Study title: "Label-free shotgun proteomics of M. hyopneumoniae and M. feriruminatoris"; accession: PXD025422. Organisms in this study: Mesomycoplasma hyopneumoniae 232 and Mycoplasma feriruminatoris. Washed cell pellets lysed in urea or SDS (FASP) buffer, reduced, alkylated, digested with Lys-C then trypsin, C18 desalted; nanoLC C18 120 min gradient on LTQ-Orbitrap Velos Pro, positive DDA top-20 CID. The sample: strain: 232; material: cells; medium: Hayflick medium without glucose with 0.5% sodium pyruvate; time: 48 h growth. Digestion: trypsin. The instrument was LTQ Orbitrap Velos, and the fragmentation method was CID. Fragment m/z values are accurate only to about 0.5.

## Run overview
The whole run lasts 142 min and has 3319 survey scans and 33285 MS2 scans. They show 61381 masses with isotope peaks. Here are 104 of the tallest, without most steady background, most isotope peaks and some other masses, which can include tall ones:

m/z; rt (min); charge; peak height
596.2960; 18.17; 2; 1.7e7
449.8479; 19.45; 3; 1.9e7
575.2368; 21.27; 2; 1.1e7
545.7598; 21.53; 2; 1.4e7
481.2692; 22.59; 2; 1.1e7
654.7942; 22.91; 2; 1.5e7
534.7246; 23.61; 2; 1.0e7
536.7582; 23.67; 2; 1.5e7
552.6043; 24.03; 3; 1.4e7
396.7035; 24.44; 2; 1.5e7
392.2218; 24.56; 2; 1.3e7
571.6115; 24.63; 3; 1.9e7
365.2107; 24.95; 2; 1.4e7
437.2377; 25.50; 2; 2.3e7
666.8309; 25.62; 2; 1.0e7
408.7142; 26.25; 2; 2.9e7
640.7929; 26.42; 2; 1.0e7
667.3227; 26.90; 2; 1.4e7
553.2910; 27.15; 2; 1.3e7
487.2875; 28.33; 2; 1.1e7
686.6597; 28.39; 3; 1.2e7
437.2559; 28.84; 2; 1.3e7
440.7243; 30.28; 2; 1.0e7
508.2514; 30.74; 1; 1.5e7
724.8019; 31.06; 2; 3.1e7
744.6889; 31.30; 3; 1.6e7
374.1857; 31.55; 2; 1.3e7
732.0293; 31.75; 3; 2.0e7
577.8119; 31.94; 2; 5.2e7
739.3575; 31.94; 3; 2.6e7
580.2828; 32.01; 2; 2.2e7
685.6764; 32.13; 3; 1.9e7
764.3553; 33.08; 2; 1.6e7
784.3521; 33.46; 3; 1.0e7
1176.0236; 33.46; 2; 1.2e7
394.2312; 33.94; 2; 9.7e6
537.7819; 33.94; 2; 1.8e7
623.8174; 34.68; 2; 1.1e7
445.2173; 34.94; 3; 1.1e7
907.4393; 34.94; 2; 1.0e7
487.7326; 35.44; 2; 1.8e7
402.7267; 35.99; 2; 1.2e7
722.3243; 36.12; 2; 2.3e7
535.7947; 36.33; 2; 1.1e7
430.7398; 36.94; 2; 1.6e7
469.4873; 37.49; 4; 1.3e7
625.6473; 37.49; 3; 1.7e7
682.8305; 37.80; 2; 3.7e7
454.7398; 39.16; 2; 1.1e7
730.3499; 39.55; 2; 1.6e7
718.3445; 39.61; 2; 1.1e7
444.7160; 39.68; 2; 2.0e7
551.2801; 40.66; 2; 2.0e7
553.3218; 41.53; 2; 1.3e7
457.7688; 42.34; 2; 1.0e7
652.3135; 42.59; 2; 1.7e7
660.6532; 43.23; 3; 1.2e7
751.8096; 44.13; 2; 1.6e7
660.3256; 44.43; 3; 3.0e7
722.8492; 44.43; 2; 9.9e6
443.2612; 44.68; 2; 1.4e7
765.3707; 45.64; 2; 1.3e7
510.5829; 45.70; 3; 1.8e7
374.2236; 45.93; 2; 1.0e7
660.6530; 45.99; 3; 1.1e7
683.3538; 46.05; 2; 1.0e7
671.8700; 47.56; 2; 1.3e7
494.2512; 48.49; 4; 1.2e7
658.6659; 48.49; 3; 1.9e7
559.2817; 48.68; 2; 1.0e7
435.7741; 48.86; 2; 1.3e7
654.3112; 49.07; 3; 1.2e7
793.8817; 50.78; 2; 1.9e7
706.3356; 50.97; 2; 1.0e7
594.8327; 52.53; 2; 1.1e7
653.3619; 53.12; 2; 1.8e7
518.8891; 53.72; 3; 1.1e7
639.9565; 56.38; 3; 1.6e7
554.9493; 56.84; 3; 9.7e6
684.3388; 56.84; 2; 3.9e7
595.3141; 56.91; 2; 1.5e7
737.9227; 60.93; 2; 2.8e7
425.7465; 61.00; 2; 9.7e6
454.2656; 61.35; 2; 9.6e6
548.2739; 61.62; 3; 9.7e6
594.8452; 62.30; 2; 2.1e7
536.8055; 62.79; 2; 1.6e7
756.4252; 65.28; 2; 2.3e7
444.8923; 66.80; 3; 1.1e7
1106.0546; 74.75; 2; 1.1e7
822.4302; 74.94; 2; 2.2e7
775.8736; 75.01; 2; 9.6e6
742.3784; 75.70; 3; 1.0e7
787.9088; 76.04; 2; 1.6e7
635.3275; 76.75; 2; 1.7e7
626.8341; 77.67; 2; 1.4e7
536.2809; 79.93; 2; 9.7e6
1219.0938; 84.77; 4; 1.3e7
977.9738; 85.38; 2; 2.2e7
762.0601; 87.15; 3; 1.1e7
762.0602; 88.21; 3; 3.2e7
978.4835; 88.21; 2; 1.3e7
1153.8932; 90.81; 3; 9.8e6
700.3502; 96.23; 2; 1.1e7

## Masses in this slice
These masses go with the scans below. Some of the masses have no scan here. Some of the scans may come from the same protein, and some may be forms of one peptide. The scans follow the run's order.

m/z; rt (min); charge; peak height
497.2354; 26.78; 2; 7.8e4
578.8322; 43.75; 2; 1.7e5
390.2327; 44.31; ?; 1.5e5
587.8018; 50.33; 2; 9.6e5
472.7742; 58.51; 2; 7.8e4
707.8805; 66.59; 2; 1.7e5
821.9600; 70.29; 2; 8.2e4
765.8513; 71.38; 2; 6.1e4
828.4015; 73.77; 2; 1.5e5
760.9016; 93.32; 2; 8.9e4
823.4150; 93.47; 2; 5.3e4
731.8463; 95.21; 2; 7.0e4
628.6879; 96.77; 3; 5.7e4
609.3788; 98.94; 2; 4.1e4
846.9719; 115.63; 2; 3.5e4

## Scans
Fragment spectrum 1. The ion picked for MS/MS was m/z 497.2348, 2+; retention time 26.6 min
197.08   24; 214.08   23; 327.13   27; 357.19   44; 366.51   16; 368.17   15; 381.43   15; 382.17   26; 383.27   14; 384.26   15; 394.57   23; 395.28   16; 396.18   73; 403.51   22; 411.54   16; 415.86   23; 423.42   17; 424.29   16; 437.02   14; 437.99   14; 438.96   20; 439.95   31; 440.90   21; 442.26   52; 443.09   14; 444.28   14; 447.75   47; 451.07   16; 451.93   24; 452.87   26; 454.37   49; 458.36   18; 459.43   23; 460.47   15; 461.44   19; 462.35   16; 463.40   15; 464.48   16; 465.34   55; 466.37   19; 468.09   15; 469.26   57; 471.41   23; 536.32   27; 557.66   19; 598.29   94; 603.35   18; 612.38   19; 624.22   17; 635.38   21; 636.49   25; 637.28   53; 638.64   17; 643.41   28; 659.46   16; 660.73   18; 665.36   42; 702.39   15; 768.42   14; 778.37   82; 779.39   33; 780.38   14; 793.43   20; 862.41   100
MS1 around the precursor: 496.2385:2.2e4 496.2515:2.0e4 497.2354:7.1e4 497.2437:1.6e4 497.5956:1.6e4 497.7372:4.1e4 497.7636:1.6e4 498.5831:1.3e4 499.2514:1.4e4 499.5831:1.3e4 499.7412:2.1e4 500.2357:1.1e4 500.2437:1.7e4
Proposed sequence: not identified

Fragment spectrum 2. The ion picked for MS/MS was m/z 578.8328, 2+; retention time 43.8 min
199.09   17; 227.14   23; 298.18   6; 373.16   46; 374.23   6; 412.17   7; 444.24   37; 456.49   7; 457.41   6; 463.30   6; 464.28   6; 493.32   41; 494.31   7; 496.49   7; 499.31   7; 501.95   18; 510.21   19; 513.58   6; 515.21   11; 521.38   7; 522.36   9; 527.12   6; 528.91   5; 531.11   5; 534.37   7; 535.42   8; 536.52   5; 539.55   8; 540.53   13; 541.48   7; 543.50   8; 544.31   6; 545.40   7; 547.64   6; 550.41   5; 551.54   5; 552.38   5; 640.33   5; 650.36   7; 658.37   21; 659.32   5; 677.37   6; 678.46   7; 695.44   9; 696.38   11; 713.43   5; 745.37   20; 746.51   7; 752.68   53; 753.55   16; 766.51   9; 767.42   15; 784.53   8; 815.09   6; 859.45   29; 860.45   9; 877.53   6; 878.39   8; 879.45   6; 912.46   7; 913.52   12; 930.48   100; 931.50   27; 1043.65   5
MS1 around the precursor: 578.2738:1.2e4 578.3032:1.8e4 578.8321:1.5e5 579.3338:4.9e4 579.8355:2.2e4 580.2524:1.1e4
Proposed sequence: LLANSTIAPEK (secure, 99%)
Assigned peaks:
199.09   17 "a2"; 227.14   23 "b2"; 298.18   6 "b3"; 373.16   46 "y3"; 374.23   6 "y3 iso1"; 412.17   7 "b4"; 444.24   37 "y4"; 456.49   7 "unknown"; 457.41   6 "unknown"; 463.30   6 "unknown"; 464.28   6 "unknown"; 493.32   41 "unknown"; 494.31   7 "unknown"; 496.49   7 "unknown"; 499.31   7 "b5"; 501.95   18 "unknown"; 510.21   19 "unknown"; 513.58   6 "unknown"; 515.21   11 "unknown"; 521.38   7 "unknown"; 522.36   9 "y10++"; 527.12   6 "unknown"; 528.91   5 "unknown"; 531.11   5 "unknown"; 534.37   7 "unknown"; 535.42   8 "unknown"; 536.52   5 "unknown"; 539.55   8 "unknown"; 540.53   13 "unknown"; 541.48   7 "unknown"; 543.50   8 "unknown"; 544.31   6 "unknown"; 545.40   7 "unknown"; 547.64   6 "unknown"; 550.41   5 "unknown"; 551.54   5 "unknown"; 552.38   5 "unknown"; 640.33   5 "y6-H2O"; 650.36   7 "unknown"; 658.37   21 "y6"; 659.32   5 "y6 iso1"; 677.37   6 "unknown"; 678.46   7 "unknown"; 695.44   9 "b7-H2O"; 696.38   11 "b7-NH3"; 713.43   5 "b7"; 745.37   20 "y7"; 746.51   7 "y7 iso1"; 752.68   53 "unknown"; 753.55   16 "unknown"; 766.51   9 "b8-H2O"; 767.42   15 "b8-NH3"; 784.53   8 "b8"; 815.09   6 "unknown"; 859.45   29 "y8"; 860.45   9 "y8 iso1"; 877.53   6 "unknown"; 878.39   8 "unknown"; 879.45   6 "unknown"; 912.46   7 "y9-H2O"; 913.52   12 "y9-NH3"; 930.48   100 "y9"; 931.50   27 "y9 iso1"; 1043.65   5 "y10"

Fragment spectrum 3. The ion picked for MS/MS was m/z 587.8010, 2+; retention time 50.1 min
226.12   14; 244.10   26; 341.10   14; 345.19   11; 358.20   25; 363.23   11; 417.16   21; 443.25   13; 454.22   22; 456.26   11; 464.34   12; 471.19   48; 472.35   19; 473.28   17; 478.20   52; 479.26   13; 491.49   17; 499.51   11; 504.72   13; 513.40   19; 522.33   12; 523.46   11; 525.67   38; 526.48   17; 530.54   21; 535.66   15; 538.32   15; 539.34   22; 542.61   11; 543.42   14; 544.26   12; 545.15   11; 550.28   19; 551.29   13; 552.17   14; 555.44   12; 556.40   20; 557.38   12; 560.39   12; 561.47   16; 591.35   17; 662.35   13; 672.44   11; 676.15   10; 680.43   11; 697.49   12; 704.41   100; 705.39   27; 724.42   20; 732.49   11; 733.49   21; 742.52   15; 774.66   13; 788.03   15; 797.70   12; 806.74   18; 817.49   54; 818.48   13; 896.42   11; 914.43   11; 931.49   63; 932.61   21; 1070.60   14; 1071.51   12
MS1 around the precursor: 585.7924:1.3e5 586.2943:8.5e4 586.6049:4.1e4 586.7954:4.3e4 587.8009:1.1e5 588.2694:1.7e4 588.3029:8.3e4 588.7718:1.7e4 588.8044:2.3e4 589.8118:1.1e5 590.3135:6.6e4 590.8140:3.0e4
Proposed sequence: NENLIIDESK (secure, 99%)
Assigned peaks:
226.12   14 "b2-H2O"; 244.10   26 "b2"; 341.10   14 "b3-NH3"; 345.19   11 "y3-H2O"; 358.20   25 "b3"; 363.23   11 "y3"; 417.16   21 "unknown"; 443.25   13 "a4"; 454.22   22 "b4-NH3"; 456.26   11 "unknown"; 464.34   12 "unknown"; 471.19   48 "b4"; 472.35   19 "b4 iso1"; 473.28   17 "unknown"; 478.20   52 "y4"; 479.26   13 "y4 iso1"; 491.49   17 "unknown"; 499.51   11 "unknown"; 504.72   13 "unknown"; 513.40   19 "unknown"; 522.33   12 "unknown"; 523.46   11 "unknown"; 525.67   38 "unknown"; 526.48   17 "unknown"; 530.54   21 "unknown"; 535.66   15 "unknown"; 538.32   15 "unknown"; 539.34   22 "unknown"; 542.61   11 "unknown"; 543.42   14 "unknown"; 544.26   12 "unknown"; 545.15   11 "unknown"; 550.28   19 "unknown"; 551.29   13 "unknown"; 552.17   14 "unknown"; 555.44   12 "unknown"; 556.40   20 "unknown"; 557.38   12 "unknown"; 560.39   12 "unknown"; 561.47   16 "unknown"; 591.35   17 "y5"; 662.35   13 "unknown"; 672.44   11 "unknown"; 676.15   10 "unknown"; 680.43   11 "unknown"; 697.49   12 "b6"; 704.41   100 "y6"; 705.39   27 "y6 iso1"; 724.42   20 "unknown"; 732.49   11 "unknown"; 733.49   21 "unknown"; 742.52   15 "unknown"; 774.66   13 "unknown"; 788.03   15 "unknown"; 797.70   12 "unknown"; 806.74   18 "unknown"; 817.49   54 "y7"; 818.48   13 "y7 iso1"; 896.42   11 "unknown"; 914.43   11 "unknown"; 931.49   63 "y8"; 932.61   21 "y8 iso1"; 1070.60   14 "unknown"; 1071.51   12 "unknown"

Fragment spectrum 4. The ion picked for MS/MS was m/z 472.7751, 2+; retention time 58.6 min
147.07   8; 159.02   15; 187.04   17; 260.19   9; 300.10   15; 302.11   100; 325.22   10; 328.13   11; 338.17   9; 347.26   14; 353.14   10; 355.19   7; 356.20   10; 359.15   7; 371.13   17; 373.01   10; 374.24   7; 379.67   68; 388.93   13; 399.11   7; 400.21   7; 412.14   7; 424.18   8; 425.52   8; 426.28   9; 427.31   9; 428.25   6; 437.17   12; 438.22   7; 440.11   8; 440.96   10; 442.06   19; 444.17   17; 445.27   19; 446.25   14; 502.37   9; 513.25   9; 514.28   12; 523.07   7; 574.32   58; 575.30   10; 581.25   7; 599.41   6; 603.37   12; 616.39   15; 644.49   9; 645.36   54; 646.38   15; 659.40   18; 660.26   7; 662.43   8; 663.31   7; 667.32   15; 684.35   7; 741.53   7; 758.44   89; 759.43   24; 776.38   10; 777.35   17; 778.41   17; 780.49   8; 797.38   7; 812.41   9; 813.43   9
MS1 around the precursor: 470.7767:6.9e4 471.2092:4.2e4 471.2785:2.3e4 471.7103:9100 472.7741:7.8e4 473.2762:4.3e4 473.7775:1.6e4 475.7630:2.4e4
Proposed sequence: ADLANLSIK (secure, 99%)
Assigned peaks:
147.07   8 "y1"; 159.02   15 "a2"; 187.04   17 "b2"; 260.19   9 "y2"; 300.10   15 "b3"; 302.11   100 "unknown"; 325.22   10 "unknown"; 328.13   11 "unknown"; 338.17   9 "unknown"; 347.26   14 "y3"; 353.14   10 "b4-H2O"; 355.19   7 "unknown"; 356.20   10 "unknown"; 359.15   7 "unknown"; 371.13   17 "b4"; 373.01   10 "unknown"; 374.24   7 "unknown"; 379.67   68 "y7++"; 388.93   13 "unknown"; 399.11   7 "unknown"; 400.21   7 "unknown"; 412.14   7 "unknown"; 424.18   8 "unknown"; 425.52   8 "unknown"; 426.28   9 "unknown"; 427.31   9 "unknown"; 428.25   6 "unknown"; 437.17   12 "unknown"; 438.22   7 "unknown"; 440.11   8 "unknown"; 440.96   10 "unknown"; 442.06   19 "unknown"; 444.17   17 "unknown"; 445.27   19 "unknown"; 446.25   14 "unknown"; 502.37   9 "unknown"; 513.25   9 "unknown"; 514.28   12 "unknown"; 523.07   7 "unknown"; 574.32   58 "y5"; 575.30   10 "y5 iso1"; 581.25   7 "b6-NH3"; 599.41   6 "unknown"; 603.37   12 "unknown"; 616.39   15 "unknown"; 644.49   9 "unknown"; 645.36   54 "y6"; 646.38   15 "y6 iso1"; 659.40   18 "unknown"; 660.26   7 "unknown"; 662.43   8 "unknown"; 663.31   7 "unknown"; 667.32   15 "b7-H2O"; 684.35   7 "unknown"; 741.53   7 "unknown"; 758.44   89 "y7"; 759.43   24 "y7 iso1"; 776.38   10 "unknown"; 777.35   17 "unknown"; 778.41   17 "unknown"; 780.49   8 "b8-H2O"; 797.38   7 "unknown"; 812.41   9 "unknown"; 813.43   9 "unknown"

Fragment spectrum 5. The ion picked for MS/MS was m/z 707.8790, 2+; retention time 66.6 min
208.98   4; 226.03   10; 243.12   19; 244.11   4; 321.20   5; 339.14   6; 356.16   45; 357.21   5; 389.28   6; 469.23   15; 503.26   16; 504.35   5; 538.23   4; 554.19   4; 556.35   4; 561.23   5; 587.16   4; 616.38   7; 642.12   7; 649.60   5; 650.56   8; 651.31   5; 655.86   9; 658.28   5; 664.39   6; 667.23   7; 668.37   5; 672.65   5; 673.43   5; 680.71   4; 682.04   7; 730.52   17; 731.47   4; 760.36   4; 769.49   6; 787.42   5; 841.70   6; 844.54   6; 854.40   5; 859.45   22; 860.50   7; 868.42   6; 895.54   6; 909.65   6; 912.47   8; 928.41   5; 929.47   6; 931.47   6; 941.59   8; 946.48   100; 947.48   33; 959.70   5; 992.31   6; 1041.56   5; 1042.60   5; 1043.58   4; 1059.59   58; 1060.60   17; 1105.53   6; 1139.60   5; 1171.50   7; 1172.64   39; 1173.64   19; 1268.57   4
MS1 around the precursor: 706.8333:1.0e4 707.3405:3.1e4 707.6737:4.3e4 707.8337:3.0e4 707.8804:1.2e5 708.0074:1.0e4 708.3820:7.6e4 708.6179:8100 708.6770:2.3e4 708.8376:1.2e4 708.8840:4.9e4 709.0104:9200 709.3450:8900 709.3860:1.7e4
Proposed sequence: NQLLSENLNLEK (secure, 99%)
Assigned peaks:
208.98   4 "unknown"; 226.03   10 "b2-NH3"; 243.12   19 "b2"; 244.11   4 "unknown"; 321.20   5 "unknown"; 339.14   6 "b3-NH3"; 356.16   45 "b3"; 357.21   5 "b3 iso1"; 389.28   6 "y3"; 469.23   15 "b4"; 503.26   16 "y4"; 504.35   5 "y4 iso1"; 538.23   4 "b5-H2O"; 554.19   4 "unknown"; 556.35   4 "b5"; 561.23   5 "unknown"; 587.16   4 "unknown"; 616.38   7 "y5"; 642.12   7 "unknown"; 649.60   5 "unknown"; 650.56   8 "unknown"; 651.31   5 "unknown"; 655.86   9 "unknown"; 658.28   5 "unknown"; 664.39   6 "unknown"; 667.23   7 "unknown"; 668.37   5 "unknown"; 672.65   5 "unknown"; 673.43   5 "unknown"; 680.71   4 "unknown"; 682.04   7 "unknown"; 730.52   17 "y6"; 731.47   4 "y6 iso1"; 760.36   4 "unknown"; 769.49   6 "unknown"; 787.42   5 "unknown"; 841.70   6 "unknown"; 844.54   6 "unknown"; 854.40   5 "unknown"; 859.45   22 "y7"; 860.50   7 "y7 iso1"; 868.42   6 "unknown"; 895.54   6 "b8-NH3"; 909.65   6 "unknown"; 912.47   8 "b8"; 928.41   5 "y8-H2O"; 929.47   6 "y8-NH3"; 931.47   6 "unknown"; 941.59   8 "unknown"; 946.48   100 "y8"; 947.48   33 "y8 iso1"; 959.70   5 "unknown"; 992.31   6 "unknown"; 1041.56   5 "y9-H2O"; 1042.60   5 "unknown"; 1043.58   4 "unknown"; 1059.59   58 "y9"; 1060.60   17 "y9 iso1"; 1105.53   6 "unknown"; 1139.60   5 "b10"; 1171.50   7 "unknown"; 1172.64   39 "y10"; 1173.64   19 "y10 iso1"; 1268.57   4 "b11"

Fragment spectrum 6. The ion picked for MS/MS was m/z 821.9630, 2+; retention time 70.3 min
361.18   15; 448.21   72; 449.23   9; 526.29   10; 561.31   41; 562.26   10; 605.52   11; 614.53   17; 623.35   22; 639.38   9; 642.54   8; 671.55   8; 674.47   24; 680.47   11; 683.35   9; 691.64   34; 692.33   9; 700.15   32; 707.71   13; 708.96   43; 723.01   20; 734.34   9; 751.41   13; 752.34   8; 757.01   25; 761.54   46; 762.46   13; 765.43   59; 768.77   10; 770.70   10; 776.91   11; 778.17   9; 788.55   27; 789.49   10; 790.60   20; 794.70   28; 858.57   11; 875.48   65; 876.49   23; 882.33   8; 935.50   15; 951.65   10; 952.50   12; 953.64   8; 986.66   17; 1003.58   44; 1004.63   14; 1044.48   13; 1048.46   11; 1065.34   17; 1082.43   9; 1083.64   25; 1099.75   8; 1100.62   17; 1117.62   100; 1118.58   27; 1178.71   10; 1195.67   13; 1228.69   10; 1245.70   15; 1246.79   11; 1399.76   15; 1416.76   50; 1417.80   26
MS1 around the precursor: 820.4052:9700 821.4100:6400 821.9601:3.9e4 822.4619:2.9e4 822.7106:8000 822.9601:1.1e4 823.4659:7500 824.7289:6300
Proposed sequence: IIGNQNQNSLLSLTK (secure, 99%)
Assigned peaks:
361.18   15 "y3"; 448.21   72 "y4"; 449.23   9 "y4 iso1"; 526.29   10 "b5"; 561.31   41 "y5"; 562.26   10 "y5 iso1"; 605.52   11 "unknown"; 614.53   17 "unknown"; 623.35   22 "b6-NH3"; 639.38   9 "unknown"; 642.54   8 "unknown"; 671.55   8 "unknown"; 674.47   24 "y6"; 680.47   11 "y12++"; 683.35   9 "unknown"; 691.64   34 "unknown"; 692.33   9 "unknown"; 700.15   32 "unknown"; 707.71   13 "unknown"; 708.96   43 "y13++"; 723.01   20 "unknown"; 734.34   9 "unknown"; 751.41   13 "b7-NH3"; 752.34   8 "unknown"; 757.01   25 "unknown"; 761.54   46 "y7"; 762.46   13 "y7 iso1"; 765.43   59 "y14++"; 768.77   10 "unknown"; 770.70   10 "unknown"; 776.91   11 "unknown"; 778.17   9 "unknown"; 788.55   27 "unknown"; 789.49   10 "unknown"; 790.60   20 "unknown"; 794.70   28 "unknown"; 858.57   11 "unknown"; 875.48   65 "y8"; 876.49   23 "y8 iso1"; 882.33   8 "b8"; 935.50   15 "unknown"; 951.65   10 "unknown"; 952.50   12 "b9-NH3"; 953.64   8 "b9-NH3 iso1"; 986.66   17 "unknown"; 1003.58   44 "y9"; 1004.63   14 "y9 iso1"; 1044.48   13 "unknown"; 1048.46   11 "unknown"; 1065.34   17 "unknown"; 1082.43   9 "b10"; 1083.64   25 "unknown"; 1099.75   8 "unknown"; 1100.62   17 "y10-NH3"; 1117.62   100 "y10"; 1118.58   27 "y10 iso1"; 1178.71   10 "b11-NH3"; 1195.67   13 "b11"; 1228.69   10 "y11-NH3"; 1245.70   15 "y11"; 1246.79   11 "y11 iso1"; 1399.76   15 "y13-NH3"; 1416.76   50 "y13"; 1417.80   26 "y13 iso1"

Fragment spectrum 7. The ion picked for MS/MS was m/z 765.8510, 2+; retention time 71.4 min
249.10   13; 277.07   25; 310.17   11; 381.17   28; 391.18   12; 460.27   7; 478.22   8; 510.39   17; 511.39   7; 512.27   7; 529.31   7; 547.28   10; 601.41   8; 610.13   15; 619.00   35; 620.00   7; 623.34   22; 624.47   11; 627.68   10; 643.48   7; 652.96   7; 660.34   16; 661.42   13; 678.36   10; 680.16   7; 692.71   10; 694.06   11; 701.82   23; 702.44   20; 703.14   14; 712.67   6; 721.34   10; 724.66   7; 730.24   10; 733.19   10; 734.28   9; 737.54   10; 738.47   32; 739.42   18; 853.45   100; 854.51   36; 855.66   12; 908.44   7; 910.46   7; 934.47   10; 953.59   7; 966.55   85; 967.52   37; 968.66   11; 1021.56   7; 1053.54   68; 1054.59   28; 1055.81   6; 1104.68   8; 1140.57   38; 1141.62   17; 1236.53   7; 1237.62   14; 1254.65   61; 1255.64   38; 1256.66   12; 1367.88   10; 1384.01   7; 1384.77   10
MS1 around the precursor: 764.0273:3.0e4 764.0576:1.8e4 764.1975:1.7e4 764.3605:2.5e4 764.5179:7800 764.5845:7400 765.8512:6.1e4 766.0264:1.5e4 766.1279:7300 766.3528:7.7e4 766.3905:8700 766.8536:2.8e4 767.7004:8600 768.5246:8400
Proposed sequence: FENSSLDDLEAYK (secure, 99%)
Assigned peaks:
249.10   13 "a2"; 277.07   25 "b2"; 310.17   11 "y2"; 381.17   28 "y3"; 391.18   12 "b3"; 460.27   7 "b4-H2O"; 478.22   8 "b4"; 510.39   17 "y4"; 511.39   7 "y4 iso1"; 512.27   7 "unknown"; 529.31   7 "unknown"; 547.28   10 "b5-H2O"; 601.41   8 "unknown"; 610.13   15 "unknown"; 619.00   35 "y11-H2O++"; 620.00   7 "unknown"; 623.34   22 "y5"; 624.47   11 "y5 iso1"; 627.68   10 "unknown"; 643.48   7 "unknown"; 652.96   7 "unknown"; 660.34   16 "b6-H2O"; 661.42   13 "unknown"; 678.36   10 "b6"; 680.16   7 "unknown"; 692.71   10 "unknown"; 694.06   11 "unknown"; 701.82   23 "unknown"; 702.44   20 "unknown"; 703.14   14 "unknown"; 712.67   6 "unknown"; 721.34   10 "y6-NH3"; 724.66   7 "unknown"; 730.24   10 "unknown"; 733.19   10 "unknown"; 734.28   9 "unknown"; 737.54   10 "unknown"; 738.47   32 "y6"; 739.42   18 "y6 iso1"; 853.45   100 "y7"; 854.51   36 "y7 iso1"; 855.66   12 "unknown"; 908.44   7 "b8"; 910.46   7 "unknown"; 934.47   10 "unknown"; 953.59   7 "unknown"; 966.55   85 "y8"; 967.52   37 "y8 iso1"; 968.66   11 "unknown"; 1021.56   7 "b9"; 1053.54   68 "y9"; 1054.59   28 "y9 iso1"; 1055.81   6 "unknown"; 1104.68   8 "unknown"; 1140.57   38 "y10"; 1141.62   17 "y10 iso1"; 1236.53   7 "y11-H2O"; 1237.62   14 "y11-NH3"; 1254.65   61 "y11"; 1255.64   38 "y11 iso1"; 1256.66   12 "unknown"; 1367.88   10 "unknown"; 1384.01   7 "unknown"; 1384.77   10 "b12"

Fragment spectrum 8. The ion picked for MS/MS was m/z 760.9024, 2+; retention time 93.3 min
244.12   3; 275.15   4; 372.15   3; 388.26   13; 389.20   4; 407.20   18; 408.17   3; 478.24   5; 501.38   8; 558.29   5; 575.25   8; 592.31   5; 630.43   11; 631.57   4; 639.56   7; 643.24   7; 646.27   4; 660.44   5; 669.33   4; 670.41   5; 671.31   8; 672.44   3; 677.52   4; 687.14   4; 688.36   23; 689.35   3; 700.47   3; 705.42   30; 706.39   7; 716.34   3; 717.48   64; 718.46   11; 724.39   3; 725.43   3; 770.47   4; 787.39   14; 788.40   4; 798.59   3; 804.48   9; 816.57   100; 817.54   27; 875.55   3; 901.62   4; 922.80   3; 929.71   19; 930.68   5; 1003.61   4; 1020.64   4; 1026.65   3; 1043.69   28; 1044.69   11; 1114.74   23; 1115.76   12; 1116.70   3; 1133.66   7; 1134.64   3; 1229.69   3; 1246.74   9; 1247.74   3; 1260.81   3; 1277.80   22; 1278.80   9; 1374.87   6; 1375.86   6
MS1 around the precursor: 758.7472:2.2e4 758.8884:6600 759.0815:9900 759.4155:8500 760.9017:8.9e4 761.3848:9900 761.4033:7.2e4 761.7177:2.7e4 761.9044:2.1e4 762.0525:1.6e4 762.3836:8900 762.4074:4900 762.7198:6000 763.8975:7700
Proposed sequence: NEYANIVSEIIQK (secure, 99%)
Assigned peaks:
244.12   3 "b2"; 275.15   4 "y2"; 372.15   3 "unknown"; 388.26   13 "y3"; 389.20   4 "unknown"; 407.20   18 "b3"; 408.17   3 "b3 iso1"; 478.24   5 "b4"; 501.38   8 "y4"; 558.29   5 "unknown"; 575.25   8 "b5-NH3"; 592.31   5 "b5"; 630.43   11 "y5"; 631.57   4 "y5 iso1"; 639.56   7 "y11++"; 643.24   7 "unknown"; 646.27   4 "unknown"; 660.44   5 "unknown"; 669.33   4 "unknown"; 670.41   5 "unknown"; 671.31   8 "unknown"; 672.44   3 "unknown"; 677.52   4 "unknown"; 687.14   4 "unknown"; 688.36   23 "b6-NH3"; 689.35   3 "b6-NH3 iso1"; 700.47   3 "y6-NH3"; 705.42   30 "b6"; 706.39   7 "b6 iso1"; 716.34   3 "unknown"; 717.48   64 "y6"; 718.46   11 "y6 iso1"; 724.39   3 "unknown"; 725.43   3 "unknown"; 770.47   4 "unknown"; 787.39   14 "b7-NH3"; 788.40   4 "b7-NH3 iso1"; 798.59   3 "y7-H2O"; 804.48   9 "b7"; 816.57   100 "y7"; 817.54   27 "y7 iso1"; 875.55   3 "unknown"; 901.62   4 "unknown"; 922.80   3 "unknown"; 929.71   19 "y8"; 930.68   5 "y8 iso1"; 1003.61   4 "b9-NH3"; 1020.64   4 "b9"; 1026.65   3 "y9-NH3"; 1043.69   28 "y9"; 1044.69   11 "y9 iso1"; 1114.74   23 "y10"; 1115.76   12 "y10 iso1"; 1116.70   3 "unknown"; 1133.66   7 "b10"; 1134.64   3 "b10 iso1"; 1229.69   3 "b11-NH3"; 1246.74   9 "b11"; 1247.74   3 "b11 iso1"; 1260.81   3 "y11-NH3"; 1277.80   22 "y11"; 1278.80   9 "y11 iso1"; 1374.87   6 "b12"; 1375.86   6 "b12 iso1"

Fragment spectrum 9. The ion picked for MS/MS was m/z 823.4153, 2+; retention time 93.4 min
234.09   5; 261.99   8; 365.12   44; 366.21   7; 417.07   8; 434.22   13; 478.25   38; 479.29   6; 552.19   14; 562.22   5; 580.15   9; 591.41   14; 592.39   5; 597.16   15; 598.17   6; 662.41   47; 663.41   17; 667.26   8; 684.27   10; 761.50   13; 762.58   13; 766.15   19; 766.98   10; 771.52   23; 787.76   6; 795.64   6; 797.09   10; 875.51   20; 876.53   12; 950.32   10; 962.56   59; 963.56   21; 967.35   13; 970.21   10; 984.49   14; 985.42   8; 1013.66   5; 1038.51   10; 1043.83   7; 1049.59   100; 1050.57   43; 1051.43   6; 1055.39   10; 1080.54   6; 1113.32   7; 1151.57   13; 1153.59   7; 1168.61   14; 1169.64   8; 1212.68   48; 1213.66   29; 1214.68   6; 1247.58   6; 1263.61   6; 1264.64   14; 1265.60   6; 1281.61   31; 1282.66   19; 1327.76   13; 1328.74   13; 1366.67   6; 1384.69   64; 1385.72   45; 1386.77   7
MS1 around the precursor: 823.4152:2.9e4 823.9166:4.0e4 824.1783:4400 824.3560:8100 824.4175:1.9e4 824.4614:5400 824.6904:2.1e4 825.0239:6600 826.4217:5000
Proposed sequence: NFGDYSSNVALIFAK (secure, 99%)
Assigned peaks:
234.09   5 "a2"; 261.99   8 "b2"; 365.12   44 "y3"; 366.21   7 "y3 iso1"; 417.07   8 "b4-NH3"; 434.22   13 "b4"; 478.25   38 "y4"; 479.29   6 "y4 iso1"; 552.19   14 "unknown"; 562.22   5 "unknown"; 580.15   9 "b5-NH3"; 591.41   14 "y5"; 592.39   5 "y5 iso1"; 597.16   15 "b5"; 598.17   6 "b5 iso1"; 662.41   47 "y6"; 663.41   17 "y6 iso1"; 667.26   8 "b6-NH3"; 684.27   10 "b6"; 761.50   13 "y7"; 762.58   13 "unknown"; 766.15   19 "unknown"; 766.98   10 "unknown"; 771.52   23 "unknown"; 787.76   6 "unknown"; 795.64   6 "unknown"; 797.09   10 "unknown"; 875.51   20 "y8"; 876.53   12 "y8 iso1"; 950.32   10 "unknown"; 962.56   59 "y9"; 963.56   21 "y9 iso1"; 967.35   13 "b9-NH3"; 970.21   10 "unknown"; 984.49   14 "b9"; 985.42   8 "b9 iso1"; 1013.66   5 "unknown"; 1038.51   10 "b10-NH3"; 1043.83   7 "unknown"; 1049.59   100 "y10"; 1050.57   43 "y10 iso1"; 1051.43   6 "unknown"; 1055.39   10 "b10"; 1080.54   6 "unknown"; 1113.32   7 "unknown"; 1151.57   13 "b11-NH3"; 1153.59   7 "unknown"; 1168.61   14 "b11"; 1169.64   8 "b11 iso1"; 1212.68   48 "y11"; 1213.66   29 "y11 iso1"; 1214.68   6 "unknown"; 1247.58   6 "unknown"; 1263.61   6 "b12-H2O"; 1264.64   14 "b12-NH3"; 1265.60   6 "b12-NH3 iso1"; 1281.61   31 "b12"; 1282.66   19 "b12 iso1"; 1327.76   13 "y12"; 1328.74   13 "y12 iso1"; 1366.67   6 "y13-H2O"; 1384.69   64 "y13"; 1385.72   45 "y13 iso1"; 1386.77   7 "unknown"

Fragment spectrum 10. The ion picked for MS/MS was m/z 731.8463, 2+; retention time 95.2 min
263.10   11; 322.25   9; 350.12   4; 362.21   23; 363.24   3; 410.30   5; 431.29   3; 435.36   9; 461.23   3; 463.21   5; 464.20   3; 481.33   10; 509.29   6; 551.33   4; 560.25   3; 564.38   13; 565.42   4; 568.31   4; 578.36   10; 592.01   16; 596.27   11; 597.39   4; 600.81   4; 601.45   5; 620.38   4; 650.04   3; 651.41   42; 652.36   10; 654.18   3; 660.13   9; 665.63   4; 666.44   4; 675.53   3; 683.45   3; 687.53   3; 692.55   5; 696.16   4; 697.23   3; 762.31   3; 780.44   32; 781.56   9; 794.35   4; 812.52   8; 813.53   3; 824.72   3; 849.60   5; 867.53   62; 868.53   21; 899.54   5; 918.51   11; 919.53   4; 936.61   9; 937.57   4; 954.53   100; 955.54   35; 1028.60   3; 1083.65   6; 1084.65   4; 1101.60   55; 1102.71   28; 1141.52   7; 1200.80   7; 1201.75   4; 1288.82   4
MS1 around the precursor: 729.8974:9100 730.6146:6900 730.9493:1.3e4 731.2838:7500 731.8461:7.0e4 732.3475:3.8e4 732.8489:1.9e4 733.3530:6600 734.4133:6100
Proposed sequence: FDVFSSESELFR (secure, 99%)
Assigned peaks:
263.10   11 "b2"; 322.25   9 "y2"; 350.12   4 "unknown"; 362.21   23 "b3"; 363.24   3 "b3 iso1"; 410.30   5 "unknown"; 431.29   3 "unknown"; 435.36   9 "y3"; 461.23   3 "unknown"; 463.21   5 "unknown"; 464.20   3 "unknown"; 481.33   10 "a4"; 509.29   6 "b4"; 551.33   4 "y9++"; 560.25   3 "unknown"; 564.38   13 "y4"; 565.42   4 "y4 iso1"; 568.31   4 "a5"; 578.36   10 "b5-H2O"; 592.01   16 "y10-H2O++"; 596.27   11 "b5"; 597.39   4 "b5 iso1"; 600.81   4 "y10++"; 601.45   5 "unknown"; 620.38   4 "unknown"; 650.04   3 "unknown"; 651.41   42 "y5"; 652.36   10 "y5 iso1"; 654.18   3 "unknown"; 660.13   9 "unknown"; 665.63   4 "unknown"; 666.44   4 "unknown"; 675.53   3 "unknown"; 683.45   3 "b6"; 687.53   3 "unknown"; 692.55   5 "unknown"; 696.16   4 "unknown"; 697.23   3 "unknown"; 762.31   3 "unknown"; 780.44   32 "y6"; 781.56   9 "y6 iso1"; 794.35   4 "b7-H2O"; 812.52   8 "b7"; 813.53   3 "b7 iso1"; 824.72   3 "unknown"; 849.60   5 "unknown"; 867.53   62 "y7"; 868.53   21 "y7 iso1"; 899.54   5 "b8"; 918.51   11 "unknown"; 919.53   4 "unknown"; 936.61   9 "unknown"; 937.57   4 "unknown"; 954.53   100 "y8"; 955.54   35 "y8 iso1"; 1028.60   3 "b9"; 1083.65   6 "y9-H2O"; 1084.65   4 "unknown"; 1101.60   55 "y9"; 1102.71   28 "y9 iso1"; 1141.52   7 "b10"; 1200.80   7 "unknown"; 1201.75   4 "unknown"; 1288.82   4 "unknown"

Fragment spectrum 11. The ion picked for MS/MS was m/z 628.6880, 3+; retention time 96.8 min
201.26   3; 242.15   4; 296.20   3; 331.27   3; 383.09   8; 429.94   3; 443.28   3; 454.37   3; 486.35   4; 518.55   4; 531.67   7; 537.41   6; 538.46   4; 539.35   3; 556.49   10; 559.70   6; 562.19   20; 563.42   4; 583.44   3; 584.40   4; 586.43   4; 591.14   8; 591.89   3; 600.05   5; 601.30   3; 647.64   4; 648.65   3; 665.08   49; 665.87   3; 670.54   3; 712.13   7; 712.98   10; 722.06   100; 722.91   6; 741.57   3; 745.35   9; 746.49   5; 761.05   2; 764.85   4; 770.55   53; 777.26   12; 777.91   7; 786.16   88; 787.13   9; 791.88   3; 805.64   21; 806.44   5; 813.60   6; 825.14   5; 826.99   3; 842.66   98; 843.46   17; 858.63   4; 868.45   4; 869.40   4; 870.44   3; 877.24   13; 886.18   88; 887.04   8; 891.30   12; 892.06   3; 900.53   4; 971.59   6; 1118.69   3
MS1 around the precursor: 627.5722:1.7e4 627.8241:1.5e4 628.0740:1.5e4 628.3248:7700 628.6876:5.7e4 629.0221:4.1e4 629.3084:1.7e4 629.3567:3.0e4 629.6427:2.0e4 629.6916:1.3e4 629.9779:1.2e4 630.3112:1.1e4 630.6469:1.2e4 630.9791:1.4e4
Proposed sequence: ISLQNPLFLIQYAHAR (secure, 99%)
Assigned peaks:
201.26   3 "b2"; 242.15   4 "unknown"; 296.20   3 "b3-H2O"; 331.27   3 "unknown"; 383.09   8 "y3"; 429.94   3 "unknown"; 443.28   3 "unknown"; 454.37   3 "y4"; 486.35   4 "y8++"; 518.55   4 "unknown"; 531.67   7 "unknown"; 537.41   6 "unknown"; 538.46   4 "unknown"; 539.35   3 "unknown"; 556.49   10 "b5"; 559.70   6 "unknown"; 562.19   20 "y14+++"; 563.42   4 "unknown"; 583.44   3 "unknown"; 584.40   4 "unknown"; 586.43   4 "unknown"; 591.14   8 "unknown"; 591.89   3 "unknown"; 600.05   5 "unknown"; 601.30   3 "unknown"; 647.64   4 "unknown"; 648.65   3 "unknown"; 665.08   49 "y11++"; 665.87   3 "unknown"; 670.54   3 "unknown"; 712.13   7 "unknown"; 712.98   10 "unknown"; 722.06   100 "y12++"; 722.91   6 "unknown"; 741.57   3 "unknown"; 745.35   9 "y6"; 746.49   5 "y6 iso1"; 761.05   2 "unknown"; 764.85   4 "unknown"; 770.55   53 "unknown"; 777.26   12 "unknown"; 777.91   7 "unknown"; 786.16   88 "y13++"; 787.13   9 "unknown"; 791.88   3 "unknown"; 805.64   21 "unknown"; 806.44   5 "unknown"; 813.60   6 "unknown"; 825.14   5 "unknown"; 826.99   3 "unknown"; 842.66   98 "y14++"; 843.46   17 "unknown"; 858.63   4 "y7"; 868.45   4 "unknown"; 869.40   4 "unknown"; 870.44   3 "unknown"; 877.24   13 "y15-H2O++"; 886.18   88 "y15++"; 887.04   8 "unknown"; 891.30   12 "unknown"; 892.06   3 "unknown"; 900.53   4 "unknown"; 971.59   6 "y8"; 1118.69   3 "y9"

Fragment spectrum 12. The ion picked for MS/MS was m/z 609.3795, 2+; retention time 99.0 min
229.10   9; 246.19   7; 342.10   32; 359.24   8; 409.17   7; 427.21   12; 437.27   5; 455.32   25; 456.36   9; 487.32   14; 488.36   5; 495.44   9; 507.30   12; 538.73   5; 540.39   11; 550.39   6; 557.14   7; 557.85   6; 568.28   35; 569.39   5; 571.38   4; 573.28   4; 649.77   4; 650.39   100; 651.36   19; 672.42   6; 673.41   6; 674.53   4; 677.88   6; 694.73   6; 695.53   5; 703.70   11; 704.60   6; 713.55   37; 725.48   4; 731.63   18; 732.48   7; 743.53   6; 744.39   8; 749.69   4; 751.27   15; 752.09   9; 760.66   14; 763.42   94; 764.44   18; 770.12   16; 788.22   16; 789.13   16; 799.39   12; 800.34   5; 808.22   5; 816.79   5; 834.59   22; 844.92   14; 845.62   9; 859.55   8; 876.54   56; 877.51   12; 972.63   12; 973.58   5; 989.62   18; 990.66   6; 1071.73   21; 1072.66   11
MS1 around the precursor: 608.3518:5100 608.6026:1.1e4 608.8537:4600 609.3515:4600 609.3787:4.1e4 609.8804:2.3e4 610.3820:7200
Proposed sequence: LDILLYQLVK (secure, 99%)
Assigned peaks:
229.10   9 "b2"; 246.19   7 "y2"; 342.10   32 "b3"; 359.24   8 "y3"; 409.17   7 "unknown"; 427.21   12 "a4"; 437.27   5 "b4-H2O"; 455.32   25 "b4"; 456.36   9 "b4 iso1"; 487.32   14 "y4"; 488.36   5 "y4 iso1"; 495.44   9 "y8++"; 507.30   12 "unknown"; 538.73   5 "unknown"; 540.39   11 "a5"; 550.39   6 "b5-H2O"; 557.14   7 "unknown"; 557.85   6 "unknown"; 568.28   35 "b5"; 569.39   5 "b5 iso1"; 571.38   4 "unknown"; 573.28   4 "unknown"; 649.77   4 "unknown"; 650.39   100 "y5"; 651.36   19 "y5 iso1"; 672.42   6 "unknown"; 673.41   6 "unknown"; 674.53   4 "unknown"; 677.88   6 "unknown"; 694.73   6 "unknown"; 695.53   5 "unknown"; 703.70   11 "unknown"; 704.60   6 "unknown"; 713.55   37 "unknown"; 725.48   4 "unknown"; 731.63   18 "unknown"; 732.48   7 "unknown"; 743.53   6 "unknown"; 744.39   8 "unknown"; 749.69   4 "unknown"; 751.27   15 "unknown"; 752.09   9 "unknown"; 760.66   14 "unknown"; 763.42   94 "y6"; 764.44   18 "y6 iso1"; 770.12   16 "unknown"; 788.22   16 "unknown"; 789.13   16 "unknown"; 799.39   12 "unknown"; 800.34   5 "unknown"; 808.22   5 "unknown"; 816.79   5 "unknown"; 834.59   22 "unknown"; 844.92   14 "unknown"; 845.62   9 "unknown"; 859.55   8 "unknown"; 876.54   56 "y7"; 877.51   12 "y7 iso1"; 972.63   12 "b8 or y8-NH3"; 973.58   5 "unknown"; 989.62   18 "y8"; 990.66   6 "y8 iso1"; 1071.73   21 "b9"; 1072.66   11 "b9 iso1"

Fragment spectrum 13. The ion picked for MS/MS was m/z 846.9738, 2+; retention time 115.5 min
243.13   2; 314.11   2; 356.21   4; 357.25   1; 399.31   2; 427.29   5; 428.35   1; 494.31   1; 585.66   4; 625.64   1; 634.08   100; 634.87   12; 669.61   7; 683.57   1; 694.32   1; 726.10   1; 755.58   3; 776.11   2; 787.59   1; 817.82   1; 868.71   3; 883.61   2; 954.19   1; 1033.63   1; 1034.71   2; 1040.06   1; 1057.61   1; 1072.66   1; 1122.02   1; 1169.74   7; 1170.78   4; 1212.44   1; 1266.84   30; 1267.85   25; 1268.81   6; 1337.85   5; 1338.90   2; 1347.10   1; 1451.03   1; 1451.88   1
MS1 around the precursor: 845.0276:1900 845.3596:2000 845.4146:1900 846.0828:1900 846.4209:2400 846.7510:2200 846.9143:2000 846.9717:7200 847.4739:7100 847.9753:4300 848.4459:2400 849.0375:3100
Proposed sequence: IEIAPPGFINFFISK (secure, 99%)
Assigned peaks:
243.13   2 "unknown"; 314.11   2 "unknown"; 356.21   4 "b3"; 357.25   1 "b3 iso1"; 399.31   2 "unknown"; 427.29   5 "b4"; 428.35   1 "b4 iso1"; 494.31   1 "unknown"; 585.66   4 "y10++"; 625.64   1 "unknown"; 634.08   100 "y11++"; 634.87   12 "unknown"; 669.61   7 "y12++"; 683.57   1 "unknown"; 694.32   1 "unknown"; 726.10   1 "unknown"; 755.58   3 "y6"; 776.11   2 "unknown"; 787.59   1 "unknown"; 817.82   1 "unknown"; 868.71   3 "y7"; 883.61   2 "unknown"; 954.19   1 "unknown"; 1033.63   1 "unknown"; 1034.71   2 "unknown"; 1040.06   1 "unknown"; 1057.61   1 "unknown"; 1072.66   1 "unknown"; 1122.02   1 "unknown"; 1169.74   7 "y10"; 1170.78   4 "y10 iso1"; 1212.44   1 "unknown"; 1266.84   30 "y11"; 1267.85   25 "y11 iso1"; 1268.81   6 "unknown"; 1337.85   5 "y12"; 1338.90   2 "y12 iso1"; 1347.10   1 "unknown"; 1451.03   1 "unknown"; 1451.88   1 "unknown"

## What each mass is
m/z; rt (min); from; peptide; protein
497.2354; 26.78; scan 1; unknown; -
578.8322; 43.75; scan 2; LLANSTIAPEK; argS
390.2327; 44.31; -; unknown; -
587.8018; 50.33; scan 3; NENLIIDESK; argS
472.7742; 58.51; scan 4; ADLANLSIK; argS
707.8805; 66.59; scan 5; NQLLSENLNLEK; argS
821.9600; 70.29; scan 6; IIGNQNQNSLLSLTK; argS
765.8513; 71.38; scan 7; FENSSLDDLEAYK; argS
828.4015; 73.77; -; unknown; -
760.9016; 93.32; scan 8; NEYANIVSEIIQK; argS
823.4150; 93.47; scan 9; NFGDYSSNVALIFAK; argS
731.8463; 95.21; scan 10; FDVFSSESELFR; argS
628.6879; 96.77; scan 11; ISLQNPLFLIQYAHAR; argS
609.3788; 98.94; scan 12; LDILLYQLVK; argS
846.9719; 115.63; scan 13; IEIAPPGFINFFISK; argS

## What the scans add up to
- Scans 2, 3, 4, 5, 6, 7, 8, 9, 10, 11, 12 and 13: 12 peptides of Arginine--tRNA ligase (argS, Q602D8, Mesomycoplasma hyopneumoniae). These scans cover residues 15-24, 32-46, 61-100, 209-221, 237-257, 351-360, 415-430, 434-444 and 499-513 of its 534 residues.